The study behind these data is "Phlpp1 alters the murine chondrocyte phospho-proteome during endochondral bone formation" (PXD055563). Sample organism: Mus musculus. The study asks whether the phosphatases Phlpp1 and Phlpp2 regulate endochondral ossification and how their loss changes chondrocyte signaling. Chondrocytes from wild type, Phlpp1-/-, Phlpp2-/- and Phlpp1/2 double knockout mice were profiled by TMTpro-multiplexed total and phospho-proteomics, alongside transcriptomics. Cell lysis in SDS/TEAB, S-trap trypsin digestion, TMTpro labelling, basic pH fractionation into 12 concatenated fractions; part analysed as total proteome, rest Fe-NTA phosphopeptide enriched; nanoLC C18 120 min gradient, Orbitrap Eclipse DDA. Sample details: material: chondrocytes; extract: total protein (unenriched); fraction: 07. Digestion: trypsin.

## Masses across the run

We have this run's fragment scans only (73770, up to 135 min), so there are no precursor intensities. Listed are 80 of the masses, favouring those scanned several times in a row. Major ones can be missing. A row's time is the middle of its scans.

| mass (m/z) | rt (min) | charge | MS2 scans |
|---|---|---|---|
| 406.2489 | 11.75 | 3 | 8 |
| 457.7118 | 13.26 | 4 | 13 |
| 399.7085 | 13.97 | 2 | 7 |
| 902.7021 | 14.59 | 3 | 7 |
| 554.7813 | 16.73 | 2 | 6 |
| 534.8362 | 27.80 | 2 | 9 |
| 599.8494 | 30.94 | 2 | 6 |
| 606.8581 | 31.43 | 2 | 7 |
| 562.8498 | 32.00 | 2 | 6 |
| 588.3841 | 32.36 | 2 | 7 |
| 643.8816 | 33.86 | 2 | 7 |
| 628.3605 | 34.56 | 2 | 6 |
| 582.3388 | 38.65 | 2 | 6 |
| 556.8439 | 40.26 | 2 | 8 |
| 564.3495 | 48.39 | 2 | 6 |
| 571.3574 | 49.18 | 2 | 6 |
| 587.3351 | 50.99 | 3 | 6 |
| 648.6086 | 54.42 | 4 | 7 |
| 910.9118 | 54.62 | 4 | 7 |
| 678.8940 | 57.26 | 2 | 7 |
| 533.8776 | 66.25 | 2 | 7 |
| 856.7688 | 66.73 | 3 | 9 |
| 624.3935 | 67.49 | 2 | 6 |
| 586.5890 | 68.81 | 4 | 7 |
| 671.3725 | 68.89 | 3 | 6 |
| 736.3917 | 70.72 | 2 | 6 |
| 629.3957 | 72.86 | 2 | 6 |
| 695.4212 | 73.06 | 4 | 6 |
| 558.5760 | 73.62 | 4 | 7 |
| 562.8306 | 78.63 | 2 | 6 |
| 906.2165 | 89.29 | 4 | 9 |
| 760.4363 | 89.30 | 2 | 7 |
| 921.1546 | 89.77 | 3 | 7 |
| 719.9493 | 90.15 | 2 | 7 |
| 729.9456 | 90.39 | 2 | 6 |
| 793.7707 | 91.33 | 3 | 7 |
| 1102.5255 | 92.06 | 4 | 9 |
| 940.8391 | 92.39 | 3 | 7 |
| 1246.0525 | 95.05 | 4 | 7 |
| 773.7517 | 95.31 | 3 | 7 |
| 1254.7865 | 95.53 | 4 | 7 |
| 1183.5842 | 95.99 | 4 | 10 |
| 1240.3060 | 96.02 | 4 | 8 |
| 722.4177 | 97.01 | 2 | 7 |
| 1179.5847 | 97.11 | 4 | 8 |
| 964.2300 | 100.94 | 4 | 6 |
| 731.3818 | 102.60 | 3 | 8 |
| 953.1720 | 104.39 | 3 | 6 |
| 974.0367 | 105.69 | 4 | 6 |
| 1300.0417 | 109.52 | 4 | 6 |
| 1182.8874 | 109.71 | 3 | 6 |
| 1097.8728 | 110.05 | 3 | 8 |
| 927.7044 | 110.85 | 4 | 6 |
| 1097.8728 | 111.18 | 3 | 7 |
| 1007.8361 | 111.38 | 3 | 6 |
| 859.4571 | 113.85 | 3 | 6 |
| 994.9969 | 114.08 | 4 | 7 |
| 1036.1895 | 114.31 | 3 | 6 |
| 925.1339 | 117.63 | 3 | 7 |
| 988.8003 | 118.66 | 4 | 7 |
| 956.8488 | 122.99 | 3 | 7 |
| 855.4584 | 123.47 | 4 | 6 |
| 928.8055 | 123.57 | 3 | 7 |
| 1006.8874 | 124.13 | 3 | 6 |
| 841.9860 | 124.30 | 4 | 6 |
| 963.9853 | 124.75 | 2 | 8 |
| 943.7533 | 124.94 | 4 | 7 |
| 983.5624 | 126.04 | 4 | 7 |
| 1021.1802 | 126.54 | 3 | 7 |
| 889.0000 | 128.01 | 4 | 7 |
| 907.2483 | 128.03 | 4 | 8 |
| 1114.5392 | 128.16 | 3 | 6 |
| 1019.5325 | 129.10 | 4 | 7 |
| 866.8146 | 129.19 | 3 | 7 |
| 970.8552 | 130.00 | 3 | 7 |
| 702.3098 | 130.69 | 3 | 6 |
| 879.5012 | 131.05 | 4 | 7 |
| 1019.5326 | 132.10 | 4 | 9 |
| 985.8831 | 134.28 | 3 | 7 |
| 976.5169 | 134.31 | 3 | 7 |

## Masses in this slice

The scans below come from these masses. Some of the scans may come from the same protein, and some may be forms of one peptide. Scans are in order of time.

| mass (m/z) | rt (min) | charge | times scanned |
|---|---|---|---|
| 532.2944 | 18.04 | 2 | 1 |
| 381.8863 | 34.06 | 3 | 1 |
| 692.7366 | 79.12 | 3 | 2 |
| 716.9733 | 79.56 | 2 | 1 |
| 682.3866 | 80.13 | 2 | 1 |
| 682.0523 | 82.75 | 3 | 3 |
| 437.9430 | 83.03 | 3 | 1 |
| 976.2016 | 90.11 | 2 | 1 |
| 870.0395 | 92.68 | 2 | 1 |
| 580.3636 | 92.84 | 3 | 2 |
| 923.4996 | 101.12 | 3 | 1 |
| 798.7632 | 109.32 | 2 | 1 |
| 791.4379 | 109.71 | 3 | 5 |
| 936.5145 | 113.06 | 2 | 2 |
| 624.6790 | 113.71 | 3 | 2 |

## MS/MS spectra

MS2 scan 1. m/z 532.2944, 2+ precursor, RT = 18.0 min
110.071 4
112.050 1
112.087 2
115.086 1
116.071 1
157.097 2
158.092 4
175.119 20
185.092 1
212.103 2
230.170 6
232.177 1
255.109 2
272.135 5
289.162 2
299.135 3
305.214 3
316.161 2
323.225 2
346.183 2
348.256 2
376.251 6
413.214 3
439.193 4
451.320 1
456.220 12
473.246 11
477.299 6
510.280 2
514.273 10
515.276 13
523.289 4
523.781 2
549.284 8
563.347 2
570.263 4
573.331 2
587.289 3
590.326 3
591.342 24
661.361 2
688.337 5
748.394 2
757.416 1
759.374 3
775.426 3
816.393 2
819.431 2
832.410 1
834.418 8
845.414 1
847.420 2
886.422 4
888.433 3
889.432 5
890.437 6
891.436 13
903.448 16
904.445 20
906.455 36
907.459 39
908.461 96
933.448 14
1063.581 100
Proposed sequence: (tmtpro)-ATNPSNR - 99%
Source protein: ADP-ribosylation factor-binding protein GGA3 (Gga3, Q8BMI3)
Fragment ions: immonium R-NH3 112.087 | y1-NH3 158.092 | y1 175.119 | y2-NH3 272.135 | y2 289.162 | internal NPS 299.135 | tag ion 305.214 | a1 348.256 | b1 376.251 | y4-NH3 456.220 | y4 473.246 | b2 477.299 | precursor-H2O^2+ 523.289 | precursor-NH3^2+ 523.781 | a3 563.347 | y5-NH3 570.263 | b3-H2O 573.331 | y5 587.289 | b3 591.342 | y6 688.337 | b5-H2O 757.416 | b5 775.426 | precursor 1063.581

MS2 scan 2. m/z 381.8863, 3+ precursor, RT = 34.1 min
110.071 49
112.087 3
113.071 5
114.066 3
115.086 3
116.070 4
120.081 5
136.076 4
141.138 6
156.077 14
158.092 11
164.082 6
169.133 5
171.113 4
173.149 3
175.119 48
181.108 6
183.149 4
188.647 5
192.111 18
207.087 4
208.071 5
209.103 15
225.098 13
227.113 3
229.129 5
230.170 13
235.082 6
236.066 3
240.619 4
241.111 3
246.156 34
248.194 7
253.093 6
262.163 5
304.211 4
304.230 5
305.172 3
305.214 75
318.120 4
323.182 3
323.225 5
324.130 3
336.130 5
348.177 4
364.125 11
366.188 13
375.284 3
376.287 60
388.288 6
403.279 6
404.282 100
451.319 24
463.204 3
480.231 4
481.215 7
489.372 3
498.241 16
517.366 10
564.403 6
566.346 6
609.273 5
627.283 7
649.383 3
Proposed sequence: (tmtpro)-VLEN(deam)HAR - 99%
Source protein: Protein transport protein Sec31A (Sec31a, Q3UPL0)
Fragment ions: immonium H 110.071 | immonium R-NH3 112.087 | y1-NH3 158.092 | y1 175.119 | internal HA-CO 181.108 | y3^2+ 192.111 | internal HA 209.103 | internal N(deam)H-CO 225.098 | y2-NH3 229.129 | y4-NH3^2+ 241.111 | y2 246.156 | internal N(deam)H 253.093 | tag ion 305.214 | internal N(deam)HA 324.130 | y3-NH3 366.188 | a1 376.287 | b1 404.282 | y4-H2O 480.231 | y4-NH3 481.215 | a2 489.372 | y4 498.241 | b2 517.366 | y5-H2O 609.273 | y5 627.283

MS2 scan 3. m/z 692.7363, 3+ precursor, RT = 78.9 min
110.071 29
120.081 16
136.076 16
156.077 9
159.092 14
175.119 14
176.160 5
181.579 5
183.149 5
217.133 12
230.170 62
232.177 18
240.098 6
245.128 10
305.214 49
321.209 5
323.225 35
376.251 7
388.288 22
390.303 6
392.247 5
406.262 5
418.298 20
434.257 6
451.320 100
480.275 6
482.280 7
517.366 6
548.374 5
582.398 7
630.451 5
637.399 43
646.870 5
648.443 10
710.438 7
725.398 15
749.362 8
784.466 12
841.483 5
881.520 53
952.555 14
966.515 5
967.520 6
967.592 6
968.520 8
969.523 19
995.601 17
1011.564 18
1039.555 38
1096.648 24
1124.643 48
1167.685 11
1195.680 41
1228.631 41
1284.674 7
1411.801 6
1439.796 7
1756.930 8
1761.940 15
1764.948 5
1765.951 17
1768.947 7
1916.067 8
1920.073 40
Proposed sequence: (tmtpro)-K(tmtpro)EEEAPFWK(tmtpro) - 98%
Source protein: Uncharacterized protein C1orf198 homolog (Q8C3W1)
Fragment ions: immonium F 120.081 | immonium W 159.092 | tag ion 305.214 | y1 451.320 | y2 637.399 | b6^2+ 646.870 | y3 784.466 | y4 881.520 | y5 952.555 | b3 995.601 | a4 1096.648 | b4 1124.643 | a5 1167.685 | b5 1195.680 | a7 1411.801 | b7 1439.796

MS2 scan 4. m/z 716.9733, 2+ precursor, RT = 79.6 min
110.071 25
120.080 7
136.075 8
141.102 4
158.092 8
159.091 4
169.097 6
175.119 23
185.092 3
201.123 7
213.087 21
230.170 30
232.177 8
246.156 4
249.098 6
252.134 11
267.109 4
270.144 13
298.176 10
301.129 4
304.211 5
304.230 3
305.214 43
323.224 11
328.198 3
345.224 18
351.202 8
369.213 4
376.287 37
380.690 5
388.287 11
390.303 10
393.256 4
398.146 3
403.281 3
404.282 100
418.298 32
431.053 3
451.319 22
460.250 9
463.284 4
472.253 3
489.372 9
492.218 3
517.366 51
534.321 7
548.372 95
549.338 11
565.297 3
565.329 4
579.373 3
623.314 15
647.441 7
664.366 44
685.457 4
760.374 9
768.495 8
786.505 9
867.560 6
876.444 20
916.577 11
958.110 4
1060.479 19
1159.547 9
Proposed sequence: (tmtpro)-VIPATVPK(tmtpro) - 85%; else another sequence or form - 15%
Source protein: Targeting protein for Xklp2 (Tpx2, A2APB8)
Fragment ions: internal PA-CO 141.102 | internal PA 169.097 | internal TV 201.123 | internal PAT-H2O 252.134 | internal PAT 270.144 | internal TVP 298.176 | tag ion 305.214 | internal PATV 369.213 | a1 376.287 | b1 404.282 | y1 451.319 | a2 489.372 | b2 517.366 | y2 548.372 | y3 647.441 | b4 685.457 | b5-H2O 768.495 | b5 786.505 | b6-H2O 867.560 | y6 916.577

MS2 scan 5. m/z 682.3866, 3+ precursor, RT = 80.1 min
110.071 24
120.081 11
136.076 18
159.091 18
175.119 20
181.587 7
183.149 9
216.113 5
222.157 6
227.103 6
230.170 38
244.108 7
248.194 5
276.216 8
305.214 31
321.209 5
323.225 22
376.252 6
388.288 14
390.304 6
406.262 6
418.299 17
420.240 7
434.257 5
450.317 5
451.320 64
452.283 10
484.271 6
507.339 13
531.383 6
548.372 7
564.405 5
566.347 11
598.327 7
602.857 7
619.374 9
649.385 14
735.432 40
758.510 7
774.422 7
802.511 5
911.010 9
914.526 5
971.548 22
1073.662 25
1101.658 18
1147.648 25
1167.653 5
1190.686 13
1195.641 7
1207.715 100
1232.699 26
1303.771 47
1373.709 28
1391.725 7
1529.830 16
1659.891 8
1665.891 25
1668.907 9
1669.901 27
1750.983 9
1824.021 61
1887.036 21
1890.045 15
Proposed sequence: (tmtpro)-LIRDEGLMVM(ox)DK(tmtpro) isolated at M+1 - 95%
Source protein: Aspartyl/asparaginyl beta-hydroxylase (Asph, Q8BSY0)
Fragment ions: tag ion 305.214 | a1 390.304 | b1 418.299 | y1 451.320 | b2 531.383 | y2 566.347 | y3-CH4SO 649.385 | b4 802.511 | b5-NH3 914.526 | b6-NH3 971.548 | a7 1073.662 | b7 1101.658 | b8 1232.699 | b11-CH4SO 1529.830

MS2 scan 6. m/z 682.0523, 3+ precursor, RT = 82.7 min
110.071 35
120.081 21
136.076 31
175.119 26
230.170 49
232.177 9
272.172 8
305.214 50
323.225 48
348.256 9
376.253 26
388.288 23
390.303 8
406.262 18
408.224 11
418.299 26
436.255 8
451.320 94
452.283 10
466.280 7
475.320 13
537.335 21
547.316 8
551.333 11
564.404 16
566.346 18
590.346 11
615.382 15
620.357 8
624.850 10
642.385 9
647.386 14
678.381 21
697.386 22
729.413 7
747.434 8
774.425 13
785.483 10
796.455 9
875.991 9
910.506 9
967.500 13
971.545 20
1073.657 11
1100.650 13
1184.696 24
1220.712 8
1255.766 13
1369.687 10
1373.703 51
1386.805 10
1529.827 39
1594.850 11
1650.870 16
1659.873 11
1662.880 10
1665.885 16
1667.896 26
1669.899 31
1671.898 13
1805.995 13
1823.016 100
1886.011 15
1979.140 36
Proposed sequence: (tmtpro)-LIRDEGLM(ox)VMDK(tmtpro) - 99%
Source protein: Aspartyl/asparaginyl beta-hydroxylase (Asph, Q8BSY0)
Fragment ions: tag ion 305.214 | a1 390.303 | b1 418.299 | y1 451.320 | b5^2+ 466.280 | b7^2+ 551.333 | y2 566.346 | b8^2+ 624.850 | y3 697.386 | b4-NH3 785.483 | y4 796.455 | b6-NH3 971.545 | b8-CH4SO 1184.696 | b11-CH4SO 1529.827

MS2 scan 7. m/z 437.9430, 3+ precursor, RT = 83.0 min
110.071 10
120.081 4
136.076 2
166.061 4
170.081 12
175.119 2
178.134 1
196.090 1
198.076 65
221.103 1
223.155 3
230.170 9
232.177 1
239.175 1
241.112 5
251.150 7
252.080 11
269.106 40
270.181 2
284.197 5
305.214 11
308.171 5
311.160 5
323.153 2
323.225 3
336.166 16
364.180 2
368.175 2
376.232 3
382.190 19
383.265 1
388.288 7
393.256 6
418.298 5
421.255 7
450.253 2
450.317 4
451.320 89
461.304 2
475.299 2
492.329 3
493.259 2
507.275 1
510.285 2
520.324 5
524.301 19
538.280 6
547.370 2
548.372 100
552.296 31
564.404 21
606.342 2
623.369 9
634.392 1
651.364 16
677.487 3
Proposed sequence: MHLGLVIPK(tmtpro) - 99%
Source protein: Aspartyl/asparaginyl beta-hydroxylase (Asph, Q8BSY0)
Fragment ions: immonium H 110.071 | internal HL-CO 223.155 | a2 241.112 | internal HL 251.150 | b2 269.106 | internal GLV 270.181 | internal LGL 284.197 | tag ion 305.214 | internal HLG 308.171 | b3-H2O 364.180 | b3 382.190 | internal LGLV 383.265 | internal HLGL 421.255 | y1 451.320 | a5 524.301 | y2 548.372 | b5 552.296 | a6 623.369 | b6 651.364

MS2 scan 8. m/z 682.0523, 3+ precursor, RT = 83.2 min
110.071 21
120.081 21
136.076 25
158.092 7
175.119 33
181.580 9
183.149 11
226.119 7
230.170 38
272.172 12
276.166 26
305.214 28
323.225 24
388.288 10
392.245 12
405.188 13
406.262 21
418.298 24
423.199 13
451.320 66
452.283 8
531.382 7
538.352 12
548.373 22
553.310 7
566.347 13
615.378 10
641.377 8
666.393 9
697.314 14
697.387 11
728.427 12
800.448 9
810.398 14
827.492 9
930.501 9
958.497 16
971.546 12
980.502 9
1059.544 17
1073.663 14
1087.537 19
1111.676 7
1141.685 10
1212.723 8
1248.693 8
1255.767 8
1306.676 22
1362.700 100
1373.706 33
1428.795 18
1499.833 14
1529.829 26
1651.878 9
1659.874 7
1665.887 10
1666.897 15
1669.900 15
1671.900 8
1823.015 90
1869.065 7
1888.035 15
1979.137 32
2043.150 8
The same precursor as scan 6. Recurring here: scan 6's b1, y1, y2 and y3.
Proposed sequence: (tmtpro)-LIRDEGLM(ox)VMDK(tmtpro) - 85%; else another sequence or form - 15%
Source protein: Aspartyl/asparaginyl beta-hydroxylase (Asph, Q8BSY0)
Fragment ions: tag ion 305.214 | b1 418.298 | y1 451.320 | b2 531.382 | y2 566.347 | y3 697.387 | b6-NH3 971.546 | b8 1248.693 | b11-CH4SO 1529.829

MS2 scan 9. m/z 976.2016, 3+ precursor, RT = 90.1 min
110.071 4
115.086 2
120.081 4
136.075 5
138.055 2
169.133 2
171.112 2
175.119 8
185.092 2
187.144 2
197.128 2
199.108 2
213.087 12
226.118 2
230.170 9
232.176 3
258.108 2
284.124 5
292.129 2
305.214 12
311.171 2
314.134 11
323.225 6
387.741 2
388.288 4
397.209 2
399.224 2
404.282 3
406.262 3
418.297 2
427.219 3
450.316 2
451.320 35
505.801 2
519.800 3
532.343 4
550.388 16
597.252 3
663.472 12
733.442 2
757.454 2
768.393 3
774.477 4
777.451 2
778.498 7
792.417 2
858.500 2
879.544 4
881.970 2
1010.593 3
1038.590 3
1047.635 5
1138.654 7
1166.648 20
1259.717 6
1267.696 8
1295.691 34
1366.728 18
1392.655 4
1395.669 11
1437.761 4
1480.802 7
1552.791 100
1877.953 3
Proposed sequence: (tmtpro)-RAIETYQEAADLPDAPTDLVK(tmtpro) isolated at M+2 - 99%
Source protein: Aspartyl/asparaginyl beta-hydroxylase (Asph, Q8BSY0)
Fragment ions: immonium Y 136.075 | internal PT-CO 171.112 | internal PD-CO 185.092 | internal PT 199.108 | internal PD 213.087 | internal QE 258.108 | internal PDA 284.124 | internal YQ 292.129 | tag ion 305.214 | internal PTD 314.134 | b3^2+ 323.225 | b4^2+ 387.741 | internal ADLP 397.209 | internal PTDL 427.219 | y1 451.320 | b6^2+ 519.800 | y2 550.388 | internal PDAPTD 597.252 | y3 663.472 | b4-NH3 757.454 | b11-NH3^2+ 768.393 | b4 774.477 | y4 778.498 | b5-NH3 858.500 | y5 879.544 | b13^2+ 881.970 | a6 1010.593 | b6 1038.590 | y7 1047.635 | a7 1138.654 | b7 1166.648 | y9 1259.717 | a8 1267.696 | b8 1295.691 | b9 1366.728 | b10 1437.761 | b11 1552.791 | b14 1877.953

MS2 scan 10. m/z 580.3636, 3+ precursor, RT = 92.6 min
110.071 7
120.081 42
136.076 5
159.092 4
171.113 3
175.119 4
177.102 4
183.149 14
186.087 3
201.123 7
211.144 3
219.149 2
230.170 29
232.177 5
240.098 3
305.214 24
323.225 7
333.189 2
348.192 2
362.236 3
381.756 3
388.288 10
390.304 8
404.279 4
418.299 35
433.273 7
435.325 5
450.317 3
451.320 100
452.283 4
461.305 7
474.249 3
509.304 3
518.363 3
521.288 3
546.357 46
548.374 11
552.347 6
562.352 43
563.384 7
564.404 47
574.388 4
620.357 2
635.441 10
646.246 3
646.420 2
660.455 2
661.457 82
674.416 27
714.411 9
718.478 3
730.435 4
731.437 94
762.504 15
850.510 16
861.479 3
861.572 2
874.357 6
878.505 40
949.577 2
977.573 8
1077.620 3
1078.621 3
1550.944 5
Proposed sequence: (tmtpro)-LQQGFVTPLK(tmtpro) - 99%
Source protein: Targeting protein for Xklp2 (Tpx2, A2APB8)
Fragment ions: immonium F 120.081 | internal PL-CO 183.149 | internal QG 186.087 | internal VT 201.123 | internal PL 211.144 | tag ion 305.214 | internal FVT 348.192 | y4^2+ 381.756 | a1 390.304 | b1 418.299 | y1 451.320 | a2 518.363 | b2 546.357 | y2 564.404 | a3 646.420 | y3 661.457 | b3 674.416 | b4-NH3 714.411 | b4 731.437 | y4 762.504 | a5 850.510 | b5-NH3 861.479 | y5 861.572 | b5 878.505 | a6 949.577 | b6 977.573 | b7 1078.621

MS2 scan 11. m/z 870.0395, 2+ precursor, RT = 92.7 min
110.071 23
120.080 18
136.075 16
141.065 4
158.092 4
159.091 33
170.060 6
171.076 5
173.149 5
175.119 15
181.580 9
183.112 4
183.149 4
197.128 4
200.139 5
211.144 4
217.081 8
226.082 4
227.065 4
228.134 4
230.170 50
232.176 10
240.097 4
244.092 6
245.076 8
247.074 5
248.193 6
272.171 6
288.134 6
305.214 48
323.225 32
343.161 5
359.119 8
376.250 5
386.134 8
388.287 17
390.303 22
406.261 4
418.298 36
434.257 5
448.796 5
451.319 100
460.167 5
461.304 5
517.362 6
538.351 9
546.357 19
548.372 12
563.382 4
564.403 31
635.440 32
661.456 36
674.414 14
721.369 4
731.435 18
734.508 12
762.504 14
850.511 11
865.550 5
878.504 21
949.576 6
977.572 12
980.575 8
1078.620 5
The same neutral mass as scan 10, in a different charge state and at about the same time. The peaks in common include that scan's b4, b5, b6, b7, y1, y2, y3 and y4.
Proposed sequence: (tmtpro)-LQQGFVTPLK(tmtpro) - 99%
Source protein: Targeting protein for Xklp2 (Tpx2, A2APB8)
Fragment ions: immonium F 120.080 | tag ion 305.214 | a1 390.303 | b1 418.298 | y1 451.319 | b2 546.357 | y2 564.403 | y3 661.456 | b3 674.414 | b4 731.435 | y4 762.504 | a5 850.511 | b5 878.504 | a6 949.576 | b6 977.572 | b7 1078.620

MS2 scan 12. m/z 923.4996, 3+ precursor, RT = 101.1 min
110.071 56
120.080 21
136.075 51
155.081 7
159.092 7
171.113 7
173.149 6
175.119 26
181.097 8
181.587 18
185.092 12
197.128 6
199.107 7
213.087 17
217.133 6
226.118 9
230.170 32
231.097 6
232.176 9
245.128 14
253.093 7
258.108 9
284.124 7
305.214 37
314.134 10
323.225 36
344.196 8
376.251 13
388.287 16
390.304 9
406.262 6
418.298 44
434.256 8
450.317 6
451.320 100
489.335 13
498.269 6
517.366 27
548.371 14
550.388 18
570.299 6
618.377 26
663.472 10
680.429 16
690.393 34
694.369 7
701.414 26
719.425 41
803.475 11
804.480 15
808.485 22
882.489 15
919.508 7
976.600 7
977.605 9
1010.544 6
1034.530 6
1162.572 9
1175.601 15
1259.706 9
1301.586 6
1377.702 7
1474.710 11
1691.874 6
Proposed sequence: (tmtpro)-AIETYQEAADLPDAPTDLVK(tmtpro) - 99%
Source protein: Aspartyl/asparaginyl beta-hydroxylase (Asph, Q8BSY0)
Fragment ions: immonium Y 136.075 | internal AAD 258.108 | internal PDA 284.124 | tag ion 305.214 | internal PTD 314.134 | b1 376.251 | y1 451.320 | b2 489.335 | y2 550.388 | b3 618.377 | y3 663.472 | b4-H2O 701.414 | b4 719.425 | b5 882.489 | y6 976.600 | b6 1010.544 | y9 1259.706

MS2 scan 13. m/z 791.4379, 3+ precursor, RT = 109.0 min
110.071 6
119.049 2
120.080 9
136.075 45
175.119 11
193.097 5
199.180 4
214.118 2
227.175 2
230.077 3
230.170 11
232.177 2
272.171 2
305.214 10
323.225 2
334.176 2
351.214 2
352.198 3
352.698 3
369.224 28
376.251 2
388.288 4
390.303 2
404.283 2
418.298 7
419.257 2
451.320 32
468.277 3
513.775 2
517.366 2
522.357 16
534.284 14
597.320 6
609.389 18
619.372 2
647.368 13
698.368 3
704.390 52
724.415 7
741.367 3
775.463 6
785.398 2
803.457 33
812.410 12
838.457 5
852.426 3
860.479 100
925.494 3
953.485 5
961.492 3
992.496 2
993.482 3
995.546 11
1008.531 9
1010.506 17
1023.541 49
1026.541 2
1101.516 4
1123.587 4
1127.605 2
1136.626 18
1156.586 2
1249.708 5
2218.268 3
Proposed sequence: (tmtpro)-NDLGVGYLLLGDNDSAK(tmtpro) - 99%
Source protein: Aspartyl/asparaginyl beta-hydroxylase (Asph, Q8BSY0)
Fragment ions: immonium Y 136.075 | internal LL-CO 199.180 | internal GVG 214.118 | internal LL 227.175 | internal DN 230.077 | tag ion 305.214 | internal GYL 334.176 | b1 419.257 | y1 451.320 | y2 522.357 | b2 534.284 | y3 609.389 | a3 619.372 | b3 647.368 | b4 704.390 | y4 724.415 | a5 775.463 | b5 803.457 | y5 838.457 | b6 860.479 | y6 953.485 | y7-H2O 992.496 | y7-NH3 993.482 | a7 995.546 | y7 1010.506 | b7 1023.541 | y8 1123.587 | b8 1136.626 | b9 1249.708

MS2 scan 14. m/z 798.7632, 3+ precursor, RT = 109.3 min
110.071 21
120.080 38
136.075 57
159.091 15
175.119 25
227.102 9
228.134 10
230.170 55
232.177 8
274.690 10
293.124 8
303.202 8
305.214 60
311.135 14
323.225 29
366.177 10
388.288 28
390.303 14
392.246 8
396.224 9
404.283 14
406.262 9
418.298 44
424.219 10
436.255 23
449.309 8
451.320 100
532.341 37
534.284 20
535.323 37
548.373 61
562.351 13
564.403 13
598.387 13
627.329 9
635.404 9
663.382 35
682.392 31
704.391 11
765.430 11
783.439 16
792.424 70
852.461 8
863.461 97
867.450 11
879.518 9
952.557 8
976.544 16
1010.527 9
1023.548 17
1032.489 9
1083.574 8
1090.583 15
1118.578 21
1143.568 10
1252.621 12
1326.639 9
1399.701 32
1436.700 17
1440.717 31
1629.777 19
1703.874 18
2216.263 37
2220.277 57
Proposed sequence: (tmtpro)-NDLGVGYLLLGDNDSAK(tmtpro), carrying a sodium ion in place of a proton (+21.982 Da) at an undetermined site - 30%; else another sequence or form - 70%
Source protein: Aspartyl/asparaginyl beta-hydroxylase (Asph, Q8BSY0), if the peptide is right
Fragment ions: immonium Y 136.075 | tag ion 305.214 | y1 451.320 | b2 534.284 | b4 704.391 | b7 1023.548 | y7 1032.489

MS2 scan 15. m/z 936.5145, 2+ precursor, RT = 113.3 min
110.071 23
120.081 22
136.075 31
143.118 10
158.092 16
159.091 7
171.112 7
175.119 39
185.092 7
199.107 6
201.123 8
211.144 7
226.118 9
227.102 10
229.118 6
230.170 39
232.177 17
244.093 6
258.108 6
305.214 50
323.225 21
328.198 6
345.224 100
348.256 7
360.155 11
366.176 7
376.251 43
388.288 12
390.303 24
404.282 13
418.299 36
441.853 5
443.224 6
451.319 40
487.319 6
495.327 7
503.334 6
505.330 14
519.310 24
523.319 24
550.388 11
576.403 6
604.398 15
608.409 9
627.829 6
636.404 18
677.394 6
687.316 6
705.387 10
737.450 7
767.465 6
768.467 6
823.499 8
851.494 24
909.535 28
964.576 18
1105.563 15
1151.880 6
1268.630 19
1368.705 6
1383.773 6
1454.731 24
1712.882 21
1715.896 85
Proposed sequence: (tmtpro)-ISVYSIMGGSIDGLR - 90%
Source protein: Protein transport protein Sec31A (Sec31a, Q3UPL0)
Fragment ions: immonium Y 136.075 | y1-NH3 158.092 | y1 175.119 | tag ion 305.214 | y3-NH3 328.198 | y3 345.224 | a1 390.303 | b1 418.299 | y4-NH3 443.224 | b2-H2O 487.319 | b2 505.330 | a3 576.403 | b3 604.398 | b4 767.465 | y11 1105.563 | y12 1268.630 | y14 1454.731

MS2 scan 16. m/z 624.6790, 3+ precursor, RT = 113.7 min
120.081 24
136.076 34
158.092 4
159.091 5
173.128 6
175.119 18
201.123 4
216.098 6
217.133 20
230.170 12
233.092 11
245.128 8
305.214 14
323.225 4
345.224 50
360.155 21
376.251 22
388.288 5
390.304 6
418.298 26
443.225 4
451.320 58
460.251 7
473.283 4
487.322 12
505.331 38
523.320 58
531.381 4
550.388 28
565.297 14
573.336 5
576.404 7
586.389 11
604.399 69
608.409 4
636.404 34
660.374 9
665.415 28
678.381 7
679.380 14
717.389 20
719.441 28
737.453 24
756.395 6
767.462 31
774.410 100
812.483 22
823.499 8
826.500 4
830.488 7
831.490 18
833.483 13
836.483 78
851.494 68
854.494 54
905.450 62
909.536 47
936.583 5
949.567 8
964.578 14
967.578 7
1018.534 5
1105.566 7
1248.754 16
The same neutral mass as scan 15, in a different charge state and at about the same time. Shared peaks include that scan's b1, b2, b3, b4, y1, y3 and y11.
Proposed sequence: (tmtpro)-ISVYSIMGGSIDGLR - 99%
Source protein: Protein transport protein Sec31A (Sec31a, Q3UPL0)
Fragment ions: immonium Y 136.076 | y1-NH3 158.092 | internal SI-CO 173.128 | y1 175.119 | internal SI 201.123 | tag ion 305.214 | y3 345.224 | a1 390.304 | b1 418.298 | y4-NH3 443.225 | y4 460.251 | b2-H2O 487.322 | b2 505.331 | y5 573.336 | a3 576.404 | b3-H2O 586.389 | b3 604.399 | y6 660.374 | y7 717.389 | y8-H2O 756.395 | b4 767.462 | y8 774.410 | a5 826.500 | b5-H2O 836.483 | b5 854.494 | y9 905.450 | b6-H2O 949.567 | b6 967.578 | y10 1018.534 | y11 1105.566

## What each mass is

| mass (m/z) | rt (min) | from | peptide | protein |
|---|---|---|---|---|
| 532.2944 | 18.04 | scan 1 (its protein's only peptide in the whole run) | (tmtpro)-ATNPSNR | Gga3 (rests on one peptide) |
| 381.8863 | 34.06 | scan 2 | (tmtpro)-VLEN(deam)HAR | Sec31a |
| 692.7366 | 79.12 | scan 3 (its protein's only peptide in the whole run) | (tmtpro)-K(tmtpro)EEEAPFWK(tmtpro) | Uncharacterized protein C1orf198 homolog (Q8C3W1) (rests on one peptide) |
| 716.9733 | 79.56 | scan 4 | (tmtpro)-VIPATVPK(tmtpro) | Tpx2 |
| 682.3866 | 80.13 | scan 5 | (tmtpro)-LIRDEGLMVM(ox)DK(tmtpro) isolated at M+1 | Asph |
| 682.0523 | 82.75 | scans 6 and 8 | (tmtpro)-LIRDEGLM(ox)VMDK(tmtpro) | Asph |
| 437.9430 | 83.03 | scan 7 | MHLGLVIPK(tmtpro) | Asph |
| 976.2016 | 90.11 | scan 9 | (tmtpro)-RAIETYQEAADLPDAPTDLVK(tmtpro) isolated at M+2 | Asph |
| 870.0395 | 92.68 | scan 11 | (tmtpro)-LQQGFVTPLK(tmtpro) | Tpx2 |
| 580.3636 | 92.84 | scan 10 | (tmtpro)-LQQGFVTPLK(tmtpro) | Tpx2 |
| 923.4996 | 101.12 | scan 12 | (tmtpro)-AIETYQEAADLPDAPTDLVK(tmtpro) | Asph |
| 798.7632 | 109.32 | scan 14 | (tmtpro)-NDLGVGYLLLGDNDSAK(tmtpro) with a sodium ion in place of a proton (+21.982 Da) (unlocalised) (only a guess) | Asph, if the peptide is right |
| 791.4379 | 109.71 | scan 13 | (tmtpro)-NDLGVGYLLLGDNDSAK(tmtpro) | Asph |
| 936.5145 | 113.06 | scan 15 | (tmtpro)-ISVYSIMGGSIDGLR | Sec31a |
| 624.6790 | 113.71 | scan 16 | (tmtpro)-ISVYSIMGGSIDGLR | Sec31a |

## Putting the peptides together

- Scans 2, 15 and 16: 2 peptides of Protein transport protein Sec31A (Sec31a, Q3UPL0). These scans cover residues 255-261 and 328-342 of its 1230 residues.
- Scans 4, 10 and 11: 2 peptides of Targeting protein for Xklp2 (Tpx2, A2APB8). These scans cover residues 66-75 and 478-485 of its 745 residues.
- Scans 5, 6, 7, 8, 9, 12 and 13: 5 peptides of Aspartyl/asparaginyl beta-hydroxylase (Asph, Q8BSY0). These scans cover residues 383-403, 441-457, 579-590 and 672-680 of its 741 residues. Scan 14 may belong here too.